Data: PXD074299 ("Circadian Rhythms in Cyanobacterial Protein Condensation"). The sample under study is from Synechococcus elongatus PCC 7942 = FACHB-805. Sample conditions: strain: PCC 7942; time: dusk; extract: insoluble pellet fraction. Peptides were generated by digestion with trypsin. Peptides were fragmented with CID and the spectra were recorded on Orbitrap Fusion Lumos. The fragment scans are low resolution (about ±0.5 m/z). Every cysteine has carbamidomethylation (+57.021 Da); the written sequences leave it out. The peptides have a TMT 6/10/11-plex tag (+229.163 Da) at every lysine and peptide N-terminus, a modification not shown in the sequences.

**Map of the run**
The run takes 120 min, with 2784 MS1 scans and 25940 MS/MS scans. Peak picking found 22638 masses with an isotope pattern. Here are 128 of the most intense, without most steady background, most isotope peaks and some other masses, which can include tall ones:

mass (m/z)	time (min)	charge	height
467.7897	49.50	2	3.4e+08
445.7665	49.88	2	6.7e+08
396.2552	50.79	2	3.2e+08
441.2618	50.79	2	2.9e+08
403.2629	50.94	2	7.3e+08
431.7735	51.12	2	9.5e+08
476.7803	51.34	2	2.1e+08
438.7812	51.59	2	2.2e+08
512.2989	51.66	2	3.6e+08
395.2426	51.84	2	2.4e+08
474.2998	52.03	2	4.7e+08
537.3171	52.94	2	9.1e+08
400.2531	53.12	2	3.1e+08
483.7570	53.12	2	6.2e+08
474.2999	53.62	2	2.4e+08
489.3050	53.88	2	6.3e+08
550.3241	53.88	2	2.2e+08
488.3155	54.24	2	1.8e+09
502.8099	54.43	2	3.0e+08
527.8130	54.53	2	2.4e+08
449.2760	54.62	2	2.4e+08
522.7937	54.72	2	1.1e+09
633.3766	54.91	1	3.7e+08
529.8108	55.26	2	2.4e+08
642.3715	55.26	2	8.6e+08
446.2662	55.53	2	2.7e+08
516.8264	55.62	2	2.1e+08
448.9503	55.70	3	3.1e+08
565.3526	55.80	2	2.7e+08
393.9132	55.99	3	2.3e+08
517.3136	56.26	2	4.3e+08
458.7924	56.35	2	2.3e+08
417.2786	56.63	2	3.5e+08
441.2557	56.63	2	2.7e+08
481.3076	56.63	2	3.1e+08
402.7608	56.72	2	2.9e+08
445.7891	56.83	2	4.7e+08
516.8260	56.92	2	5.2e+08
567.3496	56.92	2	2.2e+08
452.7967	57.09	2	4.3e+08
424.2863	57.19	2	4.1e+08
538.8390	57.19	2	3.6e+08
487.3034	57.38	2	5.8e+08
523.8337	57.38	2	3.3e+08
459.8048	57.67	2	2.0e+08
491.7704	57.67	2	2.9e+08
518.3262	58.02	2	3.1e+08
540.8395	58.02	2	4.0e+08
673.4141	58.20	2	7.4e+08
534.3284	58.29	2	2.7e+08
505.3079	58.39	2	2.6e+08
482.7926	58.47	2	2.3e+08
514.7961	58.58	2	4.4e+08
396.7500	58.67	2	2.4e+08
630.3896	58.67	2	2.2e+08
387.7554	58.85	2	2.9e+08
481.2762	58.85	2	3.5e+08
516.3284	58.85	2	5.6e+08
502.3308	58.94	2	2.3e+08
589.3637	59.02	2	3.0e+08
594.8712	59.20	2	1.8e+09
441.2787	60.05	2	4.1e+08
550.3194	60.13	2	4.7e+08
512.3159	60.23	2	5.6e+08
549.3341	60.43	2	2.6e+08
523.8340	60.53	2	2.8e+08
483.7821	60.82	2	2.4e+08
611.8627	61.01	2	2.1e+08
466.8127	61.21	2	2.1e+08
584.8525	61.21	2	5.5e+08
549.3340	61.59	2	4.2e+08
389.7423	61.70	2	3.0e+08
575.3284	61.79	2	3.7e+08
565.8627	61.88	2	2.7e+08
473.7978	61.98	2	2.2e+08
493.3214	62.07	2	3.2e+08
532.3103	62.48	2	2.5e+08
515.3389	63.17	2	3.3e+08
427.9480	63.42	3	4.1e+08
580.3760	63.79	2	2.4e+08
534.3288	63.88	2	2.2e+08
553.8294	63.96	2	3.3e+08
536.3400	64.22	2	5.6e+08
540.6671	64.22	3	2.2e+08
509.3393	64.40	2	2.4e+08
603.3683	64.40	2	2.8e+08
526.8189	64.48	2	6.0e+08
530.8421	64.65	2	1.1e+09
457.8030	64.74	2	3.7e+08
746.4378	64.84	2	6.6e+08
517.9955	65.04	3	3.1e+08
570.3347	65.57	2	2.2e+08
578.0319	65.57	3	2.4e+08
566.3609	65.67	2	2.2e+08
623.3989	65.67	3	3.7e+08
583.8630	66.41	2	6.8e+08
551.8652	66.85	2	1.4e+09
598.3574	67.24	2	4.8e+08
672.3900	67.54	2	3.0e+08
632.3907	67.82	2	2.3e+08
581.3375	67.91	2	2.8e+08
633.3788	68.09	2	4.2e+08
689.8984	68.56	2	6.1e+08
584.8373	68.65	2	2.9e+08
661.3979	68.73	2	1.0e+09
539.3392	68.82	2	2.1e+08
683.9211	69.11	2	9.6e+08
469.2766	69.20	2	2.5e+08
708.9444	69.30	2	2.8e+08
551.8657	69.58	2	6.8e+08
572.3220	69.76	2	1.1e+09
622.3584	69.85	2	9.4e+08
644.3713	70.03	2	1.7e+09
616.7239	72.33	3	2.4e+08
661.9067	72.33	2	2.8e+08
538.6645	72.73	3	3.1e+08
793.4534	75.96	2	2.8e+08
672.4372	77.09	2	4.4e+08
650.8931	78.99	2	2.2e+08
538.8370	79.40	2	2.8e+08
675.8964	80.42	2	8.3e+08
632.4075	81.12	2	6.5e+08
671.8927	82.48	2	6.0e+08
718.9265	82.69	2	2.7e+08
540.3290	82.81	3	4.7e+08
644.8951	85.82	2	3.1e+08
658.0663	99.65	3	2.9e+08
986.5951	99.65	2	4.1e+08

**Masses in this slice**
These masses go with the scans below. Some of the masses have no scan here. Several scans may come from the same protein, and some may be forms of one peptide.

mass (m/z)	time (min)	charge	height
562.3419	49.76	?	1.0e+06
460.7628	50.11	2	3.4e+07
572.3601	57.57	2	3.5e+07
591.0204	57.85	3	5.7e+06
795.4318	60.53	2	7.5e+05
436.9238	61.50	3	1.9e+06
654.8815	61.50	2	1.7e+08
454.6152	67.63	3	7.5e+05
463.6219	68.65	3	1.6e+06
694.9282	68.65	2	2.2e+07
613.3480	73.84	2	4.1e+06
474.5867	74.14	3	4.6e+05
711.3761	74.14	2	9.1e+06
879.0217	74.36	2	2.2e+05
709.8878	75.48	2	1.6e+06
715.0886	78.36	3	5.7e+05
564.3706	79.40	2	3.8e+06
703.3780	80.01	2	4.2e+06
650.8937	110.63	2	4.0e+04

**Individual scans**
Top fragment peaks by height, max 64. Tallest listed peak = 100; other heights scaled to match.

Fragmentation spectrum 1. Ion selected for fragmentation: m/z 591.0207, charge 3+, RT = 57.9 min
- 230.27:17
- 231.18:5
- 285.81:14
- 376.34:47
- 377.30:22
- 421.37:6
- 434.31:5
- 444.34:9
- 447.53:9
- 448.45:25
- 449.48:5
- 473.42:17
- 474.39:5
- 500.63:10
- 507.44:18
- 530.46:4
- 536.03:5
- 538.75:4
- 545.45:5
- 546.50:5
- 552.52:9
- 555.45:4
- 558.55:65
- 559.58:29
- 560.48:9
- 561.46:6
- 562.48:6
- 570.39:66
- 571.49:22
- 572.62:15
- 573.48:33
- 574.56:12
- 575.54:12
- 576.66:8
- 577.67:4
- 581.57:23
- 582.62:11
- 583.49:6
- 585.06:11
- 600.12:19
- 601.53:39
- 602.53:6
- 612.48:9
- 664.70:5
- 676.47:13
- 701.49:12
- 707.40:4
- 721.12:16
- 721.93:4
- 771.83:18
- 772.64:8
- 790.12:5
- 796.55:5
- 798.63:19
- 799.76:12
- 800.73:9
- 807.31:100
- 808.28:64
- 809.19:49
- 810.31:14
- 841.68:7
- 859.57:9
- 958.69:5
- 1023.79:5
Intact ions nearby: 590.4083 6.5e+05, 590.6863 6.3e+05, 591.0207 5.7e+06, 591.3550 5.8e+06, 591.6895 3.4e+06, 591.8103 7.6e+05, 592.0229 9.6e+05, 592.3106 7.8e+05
Fragment assignments: 376.34: y1, 473.42: y2, 570.39: y3, 285.81: y3++, 500.63: y7++, 536.03: y8++, 600.12: y9++, 664.70: y10++, 721.12: y11++, 444.34: b2, 573.48: b3, 701.49: b4, 859.57: b6, 958.69: b7, 601.53: b9++, 552.52: y3-H2O, 796.55: y5-NH3, 555.45: b3-H2O, 421.37: b6-H2O++, 545.45: a3, 474.39: y2 isotope, 571.49: y3 isotope, 574.56: b3 isotope
Rank 1: TLEQASVSRPPK
Reliability: 0.99
Lower-ranked matches: none

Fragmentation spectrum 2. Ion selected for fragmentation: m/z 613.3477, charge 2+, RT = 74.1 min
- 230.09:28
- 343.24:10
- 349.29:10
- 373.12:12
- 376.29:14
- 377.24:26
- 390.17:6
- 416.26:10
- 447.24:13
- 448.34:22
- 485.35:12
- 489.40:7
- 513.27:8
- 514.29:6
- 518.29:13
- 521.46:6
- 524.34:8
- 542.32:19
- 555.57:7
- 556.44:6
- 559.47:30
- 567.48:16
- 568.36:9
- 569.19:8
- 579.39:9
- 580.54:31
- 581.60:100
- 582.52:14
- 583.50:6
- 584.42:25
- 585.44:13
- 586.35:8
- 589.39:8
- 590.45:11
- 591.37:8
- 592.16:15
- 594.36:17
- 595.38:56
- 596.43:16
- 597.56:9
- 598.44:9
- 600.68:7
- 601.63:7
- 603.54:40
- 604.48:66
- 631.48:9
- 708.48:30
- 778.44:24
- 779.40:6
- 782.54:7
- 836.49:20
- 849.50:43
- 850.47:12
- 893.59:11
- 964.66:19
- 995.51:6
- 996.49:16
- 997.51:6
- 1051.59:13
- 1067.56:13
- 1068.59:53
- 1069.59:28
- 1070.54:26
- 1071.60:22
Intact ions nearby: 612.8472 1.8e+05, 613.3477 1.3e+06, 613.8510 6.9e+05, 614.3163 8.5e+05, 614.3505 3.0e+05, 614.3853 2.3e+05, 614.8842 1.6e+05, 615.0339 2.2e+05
Fragment assignments: 390.17: y4, 518.29: y5, 631.48: y6, 778.44: y7, 849.50: y8, 377.24: b1, 448.34: b2, 595.38: b3, 708.48: b4, 836.49: b5, 893.59: b6, 964.66: b7, 1051.59: b8, 349.29: a1, 567.48: a3, 604.48: precursor-H2O++, 596.43: b3 isotope, 779.40: y7 isotope, 850.47: y8 isotope
Rank 1: FAFIQGASR
Reliability: 0.99
Lower-ranked matches: none

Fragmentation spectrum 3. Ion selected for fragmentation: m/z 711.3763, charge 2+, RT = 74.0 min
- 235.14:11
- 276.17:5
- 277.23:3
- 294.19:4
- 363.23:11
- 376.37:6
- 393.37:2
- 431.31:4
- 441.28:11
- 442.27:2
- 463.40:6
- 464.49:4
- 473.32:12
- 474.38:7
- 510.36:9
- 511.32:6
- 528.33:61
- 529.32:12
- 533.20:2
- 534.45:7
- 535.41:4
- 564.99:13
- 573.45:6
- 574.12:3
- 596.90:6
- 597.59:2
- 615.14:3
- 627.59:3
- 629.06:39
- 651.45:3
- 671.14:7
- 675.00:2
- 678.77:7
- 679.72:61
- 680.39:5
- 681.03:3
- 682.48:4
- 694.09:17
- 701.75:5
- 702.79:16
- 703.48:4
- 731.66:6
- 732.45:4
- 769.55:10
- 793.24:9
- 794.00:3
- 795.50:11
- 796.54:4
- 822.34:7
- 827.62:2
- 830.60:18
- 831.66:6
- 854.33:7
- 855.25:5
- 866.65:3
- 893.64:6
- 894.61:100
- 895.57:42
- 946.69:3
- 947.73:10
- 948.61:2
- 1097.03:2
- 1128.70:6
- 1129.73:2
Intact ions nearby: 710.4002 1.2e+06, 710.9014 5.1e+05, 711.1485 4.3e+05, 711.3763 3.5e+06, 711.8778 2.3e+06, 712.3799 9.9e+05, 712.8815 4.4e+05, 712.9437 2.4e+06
Fragment assignments: 294.19: y2, 431.31: y3, 528.33: y4, 393.37: b1, 682.48: b4, 795.50: b5, 894.61: b6, 1128.70: b8, 564.99: b8++, 629.06: b9++, 276.17: y2-H2O, 510.36: y4-H2O, 529.32: y4 isotope, 796.54: b5 isotope, 895.57: b6 isotope, 1129.73: b8 isotope
Rank 1: YAAM[Oxidation]LVPHQF
Reliability: 0.99
Lower-ranked matches: none

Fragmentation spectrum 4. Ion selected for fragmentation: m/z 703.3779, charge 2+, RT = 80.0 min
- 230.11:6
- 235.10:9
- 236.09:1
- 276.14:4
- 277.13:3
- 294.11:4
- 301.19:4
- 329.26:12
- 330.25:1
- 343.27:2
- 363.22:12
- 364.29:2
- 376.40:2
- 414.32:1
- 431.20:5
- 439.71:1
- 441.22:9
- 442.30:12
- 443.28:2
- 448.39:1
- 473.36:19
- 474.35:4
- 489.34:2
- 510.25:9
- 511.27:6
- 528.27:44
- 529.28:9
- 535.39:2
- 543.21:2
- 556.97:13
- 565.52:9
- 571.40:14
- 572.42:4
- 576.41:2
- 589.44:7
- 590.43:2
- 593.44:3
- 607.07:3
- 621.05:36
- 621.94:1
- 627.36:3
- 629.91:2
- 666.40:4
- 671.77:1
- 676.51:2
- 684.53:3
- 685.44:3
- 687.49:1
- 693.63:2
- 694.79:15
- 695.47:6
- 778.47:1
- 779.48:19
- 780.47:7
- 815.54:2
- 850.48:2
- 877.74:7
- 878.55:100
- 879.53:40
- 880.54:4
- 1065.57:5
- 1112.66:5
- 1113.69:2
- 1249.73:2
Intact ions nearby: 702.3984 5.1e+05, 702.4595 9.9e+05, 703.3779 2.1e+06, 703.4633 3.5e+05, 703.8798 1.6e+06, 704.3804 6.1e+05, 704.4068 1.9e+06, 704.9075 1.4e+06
Compared with scan 3, the neutral mass is about 16.00 Da lighter. The peaks in common include that scan's y2, y3 and y4. Moved by the same mass, divided by the ion's charge: scan 3's b4 to 666.40, b5 to 779.48, b6 to 878.55, b8 to 1112.66, b8++ to 556.97.
Fragment assignments: 294.11: y2, 431.20: y3, 528.27: y4, 627.36: y5, 535.39: b3, 666.40: b4, 779.48: b5, 878.55: b6, 1112.66: b8, 556.97: b8++, 621.05: b9++, 276.14: y2-H2O, 510.25: y4-H2O, 850.48: a6, 529.28: y4 isotope, 780.47: b5 isotope, 879.53: b6 isotope, 1113.69: b8 isotope
Rank 1: YAAMLVPHQF
Reliability: 0.99
Lower-ranked matches: none

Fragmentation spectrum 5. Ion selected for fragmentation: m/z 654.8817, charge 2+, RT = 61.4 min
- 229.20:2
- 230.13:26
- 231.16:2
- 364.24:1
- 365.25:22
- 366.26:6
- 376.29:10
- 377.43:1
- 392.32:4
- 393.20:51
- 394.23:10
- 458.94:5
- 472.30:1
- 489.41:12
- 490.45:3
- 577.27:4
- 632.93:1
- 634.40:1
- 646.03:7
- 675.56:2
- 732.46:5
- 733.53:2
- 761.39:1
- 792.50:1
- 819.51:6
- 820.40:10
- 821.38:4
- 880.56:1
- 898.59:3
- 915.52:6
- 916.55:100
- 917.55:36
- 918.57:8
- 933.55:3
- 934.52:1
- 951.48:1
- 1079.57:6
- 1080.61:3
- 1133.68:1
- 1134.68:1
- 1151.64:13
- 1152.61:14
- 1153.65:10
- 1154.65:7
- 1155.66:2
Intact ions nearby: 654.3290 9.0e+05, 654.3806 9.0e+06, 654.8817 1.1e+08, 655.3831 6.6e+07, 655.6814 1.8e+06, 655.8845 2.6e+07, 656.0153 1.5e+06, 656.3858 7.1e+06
Fragment assignments: 376.29: y1, 489.41: y2, 675.56: y4, 732.46: y5, 819.51: y6, 916.55: y7, 458.94: y7++, 393.20: b1, 577.27: b3, 634.40: b4, 820.40: b6, 933.55: b7, 898.59: y7-H2O, 915.52: b7-H2O, 365.25: a1, 646.03: precursor-H2O++, 377.43: y1 isotope, 394.23: b1 isotope, 733.53: y5 isotope, 821.38: b6 isotope, 917.55: y7 isotope, 934.52: b7 isotope
Rank 1: YPSGGELK
Reliability: 0.99
Lower-ranked matches: none

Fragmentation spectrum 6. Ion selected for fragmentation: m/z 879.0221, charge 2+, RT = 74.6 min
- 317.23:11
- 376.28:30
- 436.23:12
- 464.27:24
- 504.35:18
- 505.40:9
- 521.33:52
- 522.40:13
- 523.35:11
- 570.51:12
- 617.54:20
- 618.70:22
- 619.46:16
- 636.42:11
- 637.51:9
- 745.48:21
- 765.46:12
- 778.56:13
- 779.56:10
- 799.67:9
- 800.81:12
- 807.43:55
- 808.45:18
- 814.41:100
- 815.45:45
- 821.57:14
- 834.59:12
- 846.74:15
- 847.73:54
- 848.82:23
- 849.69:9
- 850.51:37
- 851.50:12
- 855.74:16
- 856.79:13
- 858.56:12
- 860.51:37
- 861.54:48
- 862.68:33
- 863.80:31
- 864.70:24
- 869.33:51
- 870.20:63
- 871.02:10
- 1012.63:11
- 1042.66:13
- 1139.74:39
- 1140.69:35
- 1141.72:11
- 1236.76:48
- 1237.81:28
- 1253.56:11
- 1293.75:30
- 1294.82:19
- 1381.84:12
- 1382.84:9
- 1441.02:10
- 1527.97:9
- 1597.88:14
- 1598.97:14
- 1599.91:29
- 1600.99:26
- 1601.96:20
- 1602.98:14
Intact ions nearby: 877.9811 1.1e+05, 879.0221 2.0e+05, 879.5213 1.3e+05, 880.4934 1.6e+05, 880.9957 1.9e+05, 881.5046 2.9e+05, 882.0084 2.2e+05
Fragment assignments: 376.28: y1, 504.35: y2, 617.54: y3, 745.48: y4, 858.56: y5, 1042.66: y7, 1139.74: y8, 570.51: y8++, 1236.76: y9, 1293.75: y10, 317.23: b1, 464.27: b2, 521.33: b3, 1012.63: b8, 1381.84: b11, 436.23: a2, 870.20: precursor-H2O++, 522.40: b3 isotope, 1237.81: y9 isotope, 1294.82: y10 isotope, 1382.84: b11 isotope
Rank 1: SFGPPPSLQLQK
Reliability: 0.99
Lower-ranked matches: none

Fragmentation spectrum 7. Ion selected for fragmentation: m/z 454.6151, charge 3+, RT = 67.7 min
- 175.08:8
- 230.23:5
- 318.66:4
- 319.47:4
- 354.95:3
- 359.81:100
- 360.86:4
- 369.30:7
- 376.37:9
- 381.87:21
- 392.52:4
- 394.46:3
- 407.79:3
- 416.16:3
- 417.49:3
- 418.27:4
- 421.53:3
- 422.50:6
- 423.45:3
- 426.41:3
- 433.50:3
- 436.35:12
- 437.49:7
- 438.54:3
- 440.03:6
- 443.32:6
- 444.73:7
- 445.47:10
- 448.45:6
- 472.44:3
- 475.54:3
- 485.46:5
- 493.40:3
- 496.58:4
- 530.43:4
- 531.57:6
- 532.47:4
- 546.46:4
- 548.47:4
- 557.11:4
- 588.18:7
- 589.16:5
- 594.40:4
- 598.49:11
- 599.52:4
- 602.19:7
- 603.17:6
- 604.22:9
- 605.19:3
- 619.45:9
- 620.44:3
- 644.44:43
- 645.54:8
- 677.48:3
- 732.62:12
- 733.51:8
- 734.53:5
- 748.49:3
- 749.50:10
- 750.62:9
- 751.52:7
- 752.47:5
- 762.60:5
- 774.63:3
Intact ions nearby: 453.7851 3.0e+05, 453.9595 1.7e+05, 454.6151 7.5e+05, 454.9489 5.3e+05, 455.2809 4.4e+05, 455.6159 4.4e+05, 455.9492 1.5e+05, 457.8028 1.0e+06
Fragment assignments: 175.08: y1, 619.45: y3, 359.81: y4++, 644.44: b3, 620.44: y3 isotope, 645.54: b3 isotope
Rank 1: WLDVSKR
Reliability: 0.80
Lower-ranked matches: none

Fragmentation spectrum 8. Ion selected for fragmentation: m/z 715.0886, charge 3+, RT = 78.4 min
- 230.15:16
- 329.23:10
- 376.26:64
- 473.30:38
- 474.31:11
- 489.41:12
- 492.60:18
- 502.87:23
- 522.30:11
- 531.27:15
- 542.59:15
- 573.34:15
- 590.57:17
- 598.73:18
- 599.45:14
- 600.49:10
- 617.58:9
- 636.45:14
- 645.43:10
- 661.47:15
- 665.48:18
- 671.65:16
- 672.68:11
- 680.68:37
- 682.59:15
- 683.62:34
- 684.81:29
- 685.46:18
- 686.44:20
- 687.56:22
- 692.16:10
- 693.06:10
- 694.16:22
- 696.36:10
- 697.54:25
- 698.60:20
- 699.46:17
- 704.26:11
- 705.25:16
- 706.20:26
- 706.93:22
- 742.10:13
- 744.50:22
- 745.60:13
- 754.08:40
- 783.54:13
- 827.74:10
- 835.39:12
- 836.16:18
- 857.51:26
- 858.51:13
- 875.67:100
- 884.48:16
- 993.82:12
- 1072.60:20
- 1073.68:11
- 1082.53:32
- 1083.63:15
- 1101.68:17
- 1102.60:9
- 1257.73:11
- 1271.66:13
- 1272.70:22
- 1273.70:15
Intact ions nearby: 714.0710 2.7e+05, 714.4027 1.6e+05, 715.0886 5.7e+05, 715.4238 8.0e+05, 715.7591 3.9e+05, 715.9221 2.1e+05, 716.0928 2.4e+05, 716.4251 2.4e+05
Fragment assignments: 376.26: y1, 489.41: y2, 590.57: y3, 661.47: y4, 502.87: y7++, 531.27: y8++, 1082.53: b7, 742.10: b11++, 573.34: y3-NH3, 683.62: b10-H2O++, 875.67: b14-H2O++, 884.48: b14++ or y14-H2O++, 1083.63: b7 isotope
Rank 1: QQQLELIGPM[Oxidation]VATLK
Reliability: 0.90
Lower-ranked matches: none

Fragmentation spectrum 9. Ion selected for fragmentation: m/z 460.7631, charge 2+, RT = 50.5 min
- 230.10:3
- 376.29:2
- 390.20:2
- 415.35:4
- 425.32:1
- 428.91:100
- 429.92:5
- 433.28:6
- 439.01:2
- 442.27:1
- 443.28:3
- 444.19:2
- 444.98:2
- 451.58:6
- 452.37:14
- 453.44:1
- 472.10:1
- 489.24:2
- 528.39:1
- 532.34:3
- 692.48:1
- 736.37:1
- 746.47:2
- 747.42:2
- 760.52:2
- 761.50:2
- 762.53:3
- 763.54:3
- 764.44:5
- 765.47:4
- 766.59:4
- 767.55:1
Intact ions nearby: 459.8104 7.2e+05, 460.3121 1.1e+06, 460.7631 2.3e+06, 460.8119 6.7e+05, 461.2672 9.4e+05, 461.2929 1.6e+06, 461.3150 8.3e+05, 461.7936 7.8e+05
Fragment assignments: 746.47: b6, 376.29: y3-NH3, 428.91: a3
Rank 1: GAVAM[Oxidation]AR
Reliability: 0.75
Lower-ranked matches: none

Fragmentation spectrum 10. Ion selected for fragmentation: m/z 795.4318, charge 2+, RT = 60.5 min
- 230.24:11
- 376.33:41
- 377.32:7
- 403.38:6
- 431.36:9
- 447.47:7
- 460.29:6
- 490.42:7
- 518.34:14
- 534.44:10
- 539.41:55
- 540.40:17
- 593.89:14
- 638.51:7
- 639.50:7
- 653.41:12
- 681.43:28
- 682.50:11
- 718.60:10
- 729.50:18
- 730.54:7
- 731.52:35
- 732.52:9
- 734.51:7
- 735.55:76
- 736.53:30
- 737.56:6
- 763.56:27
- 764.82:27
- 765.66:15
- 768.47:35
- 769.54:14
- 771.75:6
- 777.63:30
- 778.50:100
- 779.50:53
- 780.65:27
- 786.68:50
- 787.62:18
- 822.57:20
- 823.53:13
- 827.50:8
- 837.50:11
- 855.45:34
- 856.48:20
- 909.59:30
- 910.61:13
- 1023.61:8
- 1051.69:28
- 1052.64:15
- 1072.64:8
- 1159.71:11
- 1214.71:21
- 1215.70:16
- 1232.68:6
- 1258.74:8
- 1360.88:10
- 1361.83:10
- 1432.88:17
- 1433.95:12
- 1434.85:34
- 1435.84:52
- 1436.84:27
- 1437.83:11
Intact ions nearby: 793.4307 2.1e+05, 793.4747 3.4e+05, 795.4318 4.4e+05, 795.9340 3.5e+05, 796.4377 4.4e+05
Fragment assignments: 376.33: y1, 539.41: y2, 638.51: y3, 735.55: y4, 822.57: y5, 909.59: y6, 1072.64: y7, 1159.71: y8, 431.36: b3, 518.34: b4, 681.43: b5, 768.47: b6, 855.45: b7, 1051.69: b9, 1214.71: b10, 718.60: y4-NH3, 837.50: b7-H2O, 403.38: a3, 490.42: a4, 653.41: a5, 827.50: a7, 1023.61: a9, 786.68: precursor-H2O++, 377.32: y1 isotope, 540.40: y2 isotope, 682.50: b5 isotope, 736.53: y4 isotope, 769.54: b6 isotope, 823.53: y5 isotope, 856.48: b7 isotope, 910.61: y6 isotope, 1052.64: b9 isotope, 1215.70: b10 isotope
Rank 1: GGSSYSSPVYK
Reliability: 0.99
Lower-ranked matches: none

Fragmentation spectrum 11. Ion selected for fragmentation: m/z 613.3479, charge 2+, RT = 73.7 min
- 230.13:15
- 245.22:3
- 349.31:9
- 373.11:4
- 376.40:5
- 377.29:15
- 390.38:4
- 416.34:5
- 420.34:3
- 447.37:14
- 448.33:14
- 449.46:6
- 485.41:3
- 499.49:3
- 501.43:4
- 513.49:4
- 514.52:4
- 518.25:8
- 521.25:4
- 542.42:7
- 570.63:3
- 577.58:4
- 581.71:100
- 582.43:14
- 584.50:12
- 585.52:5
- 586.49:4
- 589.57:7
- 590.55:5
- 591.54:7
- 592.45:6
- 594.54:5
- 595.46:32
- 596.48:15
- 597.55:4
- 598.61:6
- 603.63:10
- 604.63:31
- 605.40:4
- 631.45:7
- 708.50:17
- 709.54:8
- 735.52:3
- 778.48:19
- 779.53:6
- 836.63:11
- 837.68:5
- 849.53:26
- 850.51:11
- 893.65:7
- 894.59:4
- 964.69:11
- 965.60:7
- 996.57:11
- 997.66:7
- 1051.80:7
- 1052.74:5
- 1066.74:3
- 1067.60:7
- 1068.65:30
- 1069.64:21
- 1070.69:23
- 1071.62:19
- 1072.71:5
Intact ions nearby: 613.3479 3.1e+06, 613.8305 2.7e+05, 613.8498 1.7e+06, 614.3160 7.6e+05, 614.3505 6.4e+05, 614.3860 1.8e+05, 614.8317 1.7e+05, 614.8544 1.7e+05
Same precursor as scan 2 and at about the same time. Recurring here: that scan's b4, b5, b6, b7, y5, y6, y7 and y8.
Fragment assignments: 518.25: y5, 631.45: y6, 778.48: y7, 849.53: y8, 377.29: b1, 448.33: b2, 595.46: b3, 708.50: b4, 836.63: b5, 893.65: b6, 964.69: b7, 245.22: y2-NH3, 349.31: a1, 420.34: a2, 604.63: precursor-H2O++, 449.46: b2 isotope, 596.48: b3 isotope, 709.54: b4 isotope, 779.53: y7 isotope, 837.68: b5 isotope, 850.51: y8 isotope, 894.59: b6 isotope, 965.60: b7 isotope
Rank 1: FAFIQGASR
Reliability: 0.99
Lower-ranked matches: none

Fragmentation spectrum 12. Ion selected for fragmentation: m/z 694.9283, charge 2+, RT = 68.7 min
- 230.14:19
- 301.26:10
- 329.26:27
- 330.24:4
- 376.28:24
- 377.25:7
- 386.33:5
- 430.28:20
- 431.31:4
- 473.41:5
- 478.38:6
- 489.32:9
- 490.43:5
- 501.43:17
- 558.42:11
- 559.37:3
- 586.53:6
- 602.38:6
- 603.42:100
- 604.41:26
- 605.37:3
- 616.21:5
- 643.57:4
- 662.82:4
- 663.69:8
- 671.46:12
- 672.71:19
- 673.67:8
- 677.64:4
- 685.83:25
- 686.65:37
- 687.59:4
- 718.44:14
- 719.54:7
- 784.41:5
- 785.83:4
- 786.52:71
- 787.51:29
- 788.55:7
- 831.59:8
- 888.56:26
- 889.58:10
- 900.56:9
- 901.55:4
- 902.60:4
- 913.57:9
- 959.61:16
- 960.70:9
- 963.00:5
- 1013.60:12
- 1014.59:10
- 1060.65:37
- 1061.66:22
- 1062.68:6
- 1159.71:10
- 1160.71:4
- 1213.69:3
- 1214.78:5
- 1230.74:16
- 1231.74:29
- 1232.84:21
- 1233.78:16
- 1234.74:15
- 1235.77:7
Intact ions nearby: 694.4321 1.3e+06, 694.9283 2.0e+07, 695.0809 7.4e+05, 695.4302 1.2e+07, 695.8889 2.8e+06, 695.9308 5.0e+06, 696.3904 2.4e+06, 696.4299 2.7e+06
Fragment assignments: 376.28: y1, 489.32: y2, 603.42: y3, 718.44: y4, 831.59: y5, 888.56: y6, 959.61: y7, 1060.65: y8, 329.26: b1, 430.28: b2, 501.43: b3, 558.42: b4, 671.46: b5, 786.52: b6, 900.56: b7, 1013.60: b8, 301.26: a1, 473.41: a3, 685.83: precursor-H2O++, 377.25: y1 isotope, 431.31: b2 isotope, 559.37: b4 isotope, 604.41: y3 isotope, 719.54: y4 isotope, 787.51: b6 isotope, 889.58: y6 isotope, 901.55: b7 isotope, 960.70: y7 isotope, 1014.59: b8 isotope, 1061.66: y8 isotope
Rank 1: VTAGLDNLK
Reliability: 0.99
Lower-ranked matches: none

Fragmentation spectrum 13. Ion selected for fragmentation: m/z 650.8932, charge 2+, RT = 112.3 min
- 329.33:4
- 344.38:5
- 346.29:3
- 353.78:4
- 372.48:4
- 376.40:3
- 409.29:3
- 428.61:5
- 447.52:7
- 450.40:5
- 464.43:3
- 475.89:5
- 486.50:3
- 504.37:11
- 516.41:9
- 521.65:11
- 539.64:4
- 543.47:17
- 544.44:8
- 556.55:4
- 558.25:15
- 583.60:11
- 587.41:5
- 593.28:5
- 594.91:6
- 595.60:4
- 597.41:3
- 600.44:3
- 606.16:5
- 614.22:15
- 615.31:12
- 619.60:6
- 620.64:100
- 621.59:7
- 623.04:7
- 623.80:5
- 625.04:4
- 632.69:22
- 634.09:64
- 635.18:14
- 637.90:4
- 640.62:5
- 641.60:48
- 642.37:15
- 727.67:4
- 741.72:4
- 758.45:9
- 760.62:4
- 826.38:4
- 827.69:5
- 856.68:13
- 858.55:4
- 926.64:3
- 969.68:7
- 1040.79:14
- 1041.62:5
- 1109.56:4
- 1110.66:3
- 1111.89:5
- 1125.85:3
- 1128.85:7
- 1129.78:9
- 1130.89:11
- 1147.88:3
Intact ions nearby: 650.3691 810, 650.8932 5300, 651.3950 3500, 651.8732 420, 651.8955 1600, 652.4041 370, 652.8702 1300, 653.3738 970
Fragment assignments: -
Rank 1: unidentified

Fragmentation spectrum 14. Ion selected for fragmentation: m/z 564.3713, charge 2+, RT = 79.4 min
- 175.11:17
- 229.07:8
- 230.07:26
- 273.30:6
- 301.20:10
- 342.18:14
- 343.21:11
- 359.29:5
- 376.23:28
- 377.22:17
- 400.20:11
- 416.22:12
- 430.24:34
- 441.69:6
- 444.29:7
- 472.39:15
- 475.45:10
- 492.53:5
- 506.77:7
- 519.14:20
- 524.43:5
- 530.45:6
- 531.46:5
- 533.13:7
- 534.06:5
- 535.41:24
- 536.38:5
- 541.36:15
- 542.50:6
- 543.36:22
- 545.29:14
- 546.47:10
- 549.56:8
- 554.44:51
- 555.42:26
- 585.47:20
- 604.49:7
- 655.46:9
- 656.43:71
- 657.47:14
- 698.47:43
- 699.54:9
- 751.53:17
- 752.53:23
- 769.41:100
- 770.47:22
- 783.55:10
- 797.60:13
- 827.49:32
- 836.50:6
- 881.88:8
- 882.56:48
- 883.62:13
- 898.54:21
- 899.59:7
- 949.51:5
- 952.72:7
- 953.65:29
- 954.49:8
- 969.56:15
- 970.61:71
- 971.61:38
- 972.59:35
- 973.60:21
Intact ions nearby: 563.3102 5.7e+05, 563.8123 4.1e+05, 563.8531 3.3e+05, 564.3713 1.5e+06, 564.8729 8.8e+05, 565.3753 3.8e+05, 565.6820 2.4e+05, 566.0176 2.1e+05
Fragment assignments: 175.11: y1, 359.29: y3, 472.39: y4, 585.47: y5, 698.47: y6, 827.49: y7, 301.20: b1, 430.24: b2, 543.36: b3, 656.43: b4, 769.41: b5, 882.56: b6, 953.65: b7, 229.07: y2-NH3, 342.18: y3-NH3, 751.53: b5-H2O, 273.30: a1, 657.47: b4 isotope, 699.54: y6 isotope, 770.47: b5 isotope, 883.62: b6 isotope, 954.49: b7 isotope
Rank 1: AELLILAR
Reliability: 0.75
Lower-ranked matches: AELLLIAR (0.25)
Leucine and isoleucine cannot be told apart here.

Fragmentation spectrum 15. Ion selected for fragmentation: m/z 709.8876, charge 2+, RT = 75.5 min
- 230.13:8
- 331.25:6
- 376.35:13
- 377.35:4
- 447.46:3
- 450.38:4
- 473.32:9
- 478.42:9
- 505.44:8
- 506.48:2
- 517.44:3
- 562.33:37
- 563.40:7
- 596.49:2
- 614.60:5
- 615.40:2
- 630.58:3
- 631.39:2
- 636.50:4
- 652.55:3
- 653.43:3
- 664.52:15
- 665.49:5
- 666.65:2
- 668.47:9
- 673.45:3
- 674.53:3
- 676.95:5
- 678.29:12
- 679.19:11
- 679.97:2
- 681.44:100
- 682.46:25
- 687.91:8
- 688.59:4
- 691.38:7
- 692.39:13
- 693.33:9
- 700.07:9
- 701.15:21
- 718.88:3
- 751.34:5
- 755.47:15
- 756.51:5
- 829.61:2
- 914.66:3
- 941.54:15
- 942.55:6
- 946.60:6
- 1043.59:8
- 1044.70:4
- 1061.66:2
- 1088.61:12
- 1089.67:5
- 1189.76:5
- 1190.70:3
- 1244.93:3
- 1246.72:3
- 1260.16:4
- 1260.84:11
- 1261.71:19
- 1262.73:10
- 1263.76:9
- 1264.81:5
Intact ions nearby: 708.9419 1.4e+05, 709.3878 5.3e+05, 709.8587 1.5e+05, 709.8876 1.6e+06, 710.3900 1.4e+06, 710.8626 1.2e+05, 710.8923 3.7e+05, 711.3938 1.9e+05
Fragment assignments: 376.35: y1, 505.44: y2, 668.47: y3, 755.47: y4, 941.54: y5, 1088.61: y6, 331.25: b1, 478.42: b2, 664.52: b3, 751.34: b4, 914.66: b5, 1043.59: b6, 450.38: a2, 636.50: a3, 701.15: precursor-H2O++, 377.35: y1 isotope, 506.48: y2 isotope, 665.49: b3 isotope, 756.51: y4 isotope, 942.55: y5 isotope, 1044.70: b6 isotope, 1089.67: y6 isotope
Rank 1: TFWSYEK
Reliability: 0.99
Lower-ranked matches: none

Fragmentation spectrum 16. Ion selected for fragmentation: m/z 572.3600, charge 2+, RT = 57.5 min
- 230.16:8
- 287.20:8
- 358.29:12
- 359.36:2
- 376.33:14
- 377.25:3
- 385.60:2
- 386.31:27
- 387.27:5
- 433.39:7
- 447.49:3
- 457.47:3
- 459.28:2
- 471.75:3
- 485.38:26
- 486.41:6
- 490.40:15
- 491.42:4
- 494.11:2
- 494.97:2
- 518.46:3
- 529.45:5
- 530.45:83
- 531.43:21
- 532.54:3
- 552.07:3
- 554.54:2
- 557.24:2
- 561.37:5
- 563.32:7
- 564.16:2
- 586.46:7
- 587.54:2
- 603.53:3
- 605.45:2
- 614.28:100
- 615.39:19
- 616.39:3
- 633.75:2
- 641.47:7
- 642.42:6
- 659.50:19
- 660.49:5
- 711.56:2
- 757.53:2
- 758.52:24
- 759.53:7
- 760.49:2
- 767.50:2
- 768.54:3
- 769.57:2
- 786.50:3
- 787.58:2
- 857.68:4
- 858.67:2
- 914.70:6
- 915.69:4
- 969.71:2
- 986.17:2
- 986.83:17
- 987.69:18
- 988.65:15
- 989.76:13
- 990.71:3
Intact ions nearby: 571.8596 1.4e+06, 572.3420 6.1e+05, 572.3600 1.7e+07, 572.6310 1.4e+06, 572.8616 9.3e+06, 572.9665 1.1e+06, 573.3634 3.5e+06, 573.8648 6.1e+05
Fragment assignments: 376.33: y1, 433.39: y2, 530.45: y3, 659.50: y4, 758.52: y5, 857.68: y6, 287.20: b1, 386.31: b2, 485.38: b3, 614.28: b4, 711.56: b5, 768.54: b6, 641.47: y4-H2O, 457.47: a3, 586.46: a4, 358.29: a2 or y1-H2O, 377.25: y1 isotope, 387.27: b2 isotope, 486.41: b3 isotope, 531.43: y3 isotope, 615.39: b4 isotope, 660.49: y4 isotope, 759.53: y5 isotope, 858.67: y6 isotope
Rank 1: GVVEPGK
Reliability: 0.99
Lower-ranked matches: none

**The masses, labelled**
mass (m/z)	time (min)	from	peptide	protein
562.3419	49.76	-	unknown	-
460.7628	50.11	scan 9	GAVAM[Oxidation]AR (uncertain)	Peptidyl-prolyl cis-trans isomerase (Q31QI4), if the peptide is right
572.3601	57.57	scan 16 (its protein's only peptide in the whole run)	GVVEPGK	cpcT (rests on one peptide)
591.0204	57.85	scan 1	TLEQASVSRPPK	Peptidyl-prolyl cis-trans isomerase (Q31QI4)
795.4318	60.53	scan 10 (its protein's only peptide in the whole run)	GGSSYSSPVYK	Secreted protein (Q31PT4) (rests on one peptide)
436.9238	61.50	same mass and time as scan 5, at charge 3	YPSGGELK	syc1273_d
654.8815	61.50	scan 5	YPSGGELK	syc1273_d
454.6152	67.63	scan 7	WLDVSKR (uncertain)	Synpcc7942_2080, if the peptide is right
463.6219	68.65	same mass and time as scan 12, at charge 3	VTAGLDNLK	Peptidyl-prolyl cis-trans isomerase (Q31QI4)
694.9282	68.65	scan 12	VTAGLDNLK	Peptidyl-prolyl cis-trans isomerase (Q31QI4)
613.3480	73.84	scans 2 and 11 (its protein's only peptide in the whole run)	FAFIQGASR	Probable short chain dehydrogenase (Q31K05) (rests on one peptide)
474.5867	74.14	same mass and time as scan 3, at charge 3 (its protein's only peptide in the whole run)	YAAM[Oxidation]LVPHQF	DUF1817 domain-containing protein (Q31P83) (rests on one peptide)
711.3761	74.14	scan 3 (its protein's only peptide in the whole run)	YAAM[Oxidation]LVPHQF	DUF1817 domain-containing protein (Q31P83) (rests on one peptide)
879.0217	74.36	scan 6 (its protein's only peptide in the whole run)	SFGPPPSLQLQK	Putative nickel insertion protein (A0A0H3K407) (rests on one peptide)
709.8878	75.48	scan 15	TFWSYEK	Elongator protein 3/MiaB/NifB (Q31MR8)
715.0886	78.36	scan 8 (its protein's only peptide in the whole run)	QQQLELIGPM[Oxidation]VATLK	LPS export ABC transporter periplasmic protein LptC (Q31P45) (rests on one peptide)
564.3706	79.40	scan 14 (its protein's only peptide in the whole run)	AELLILAR (I or L uncertain)	xseA (rests on one peptide)
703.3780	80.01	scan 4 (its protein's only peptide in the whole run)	YAAMLVPHQF	DUF1817 domain-containing protein (Q31P83) (rests on one peptide)
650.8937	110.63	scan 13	unknown	-

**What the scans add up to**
- Scans 1 and 12: 2 peptides of Peptidyl-prolyl cis-trans isomerase (Synpcc7942_0653, Q31QI4). These scans cover residues 158-169 and 233-241 of its 243 residues. Scan 9 may belong here too.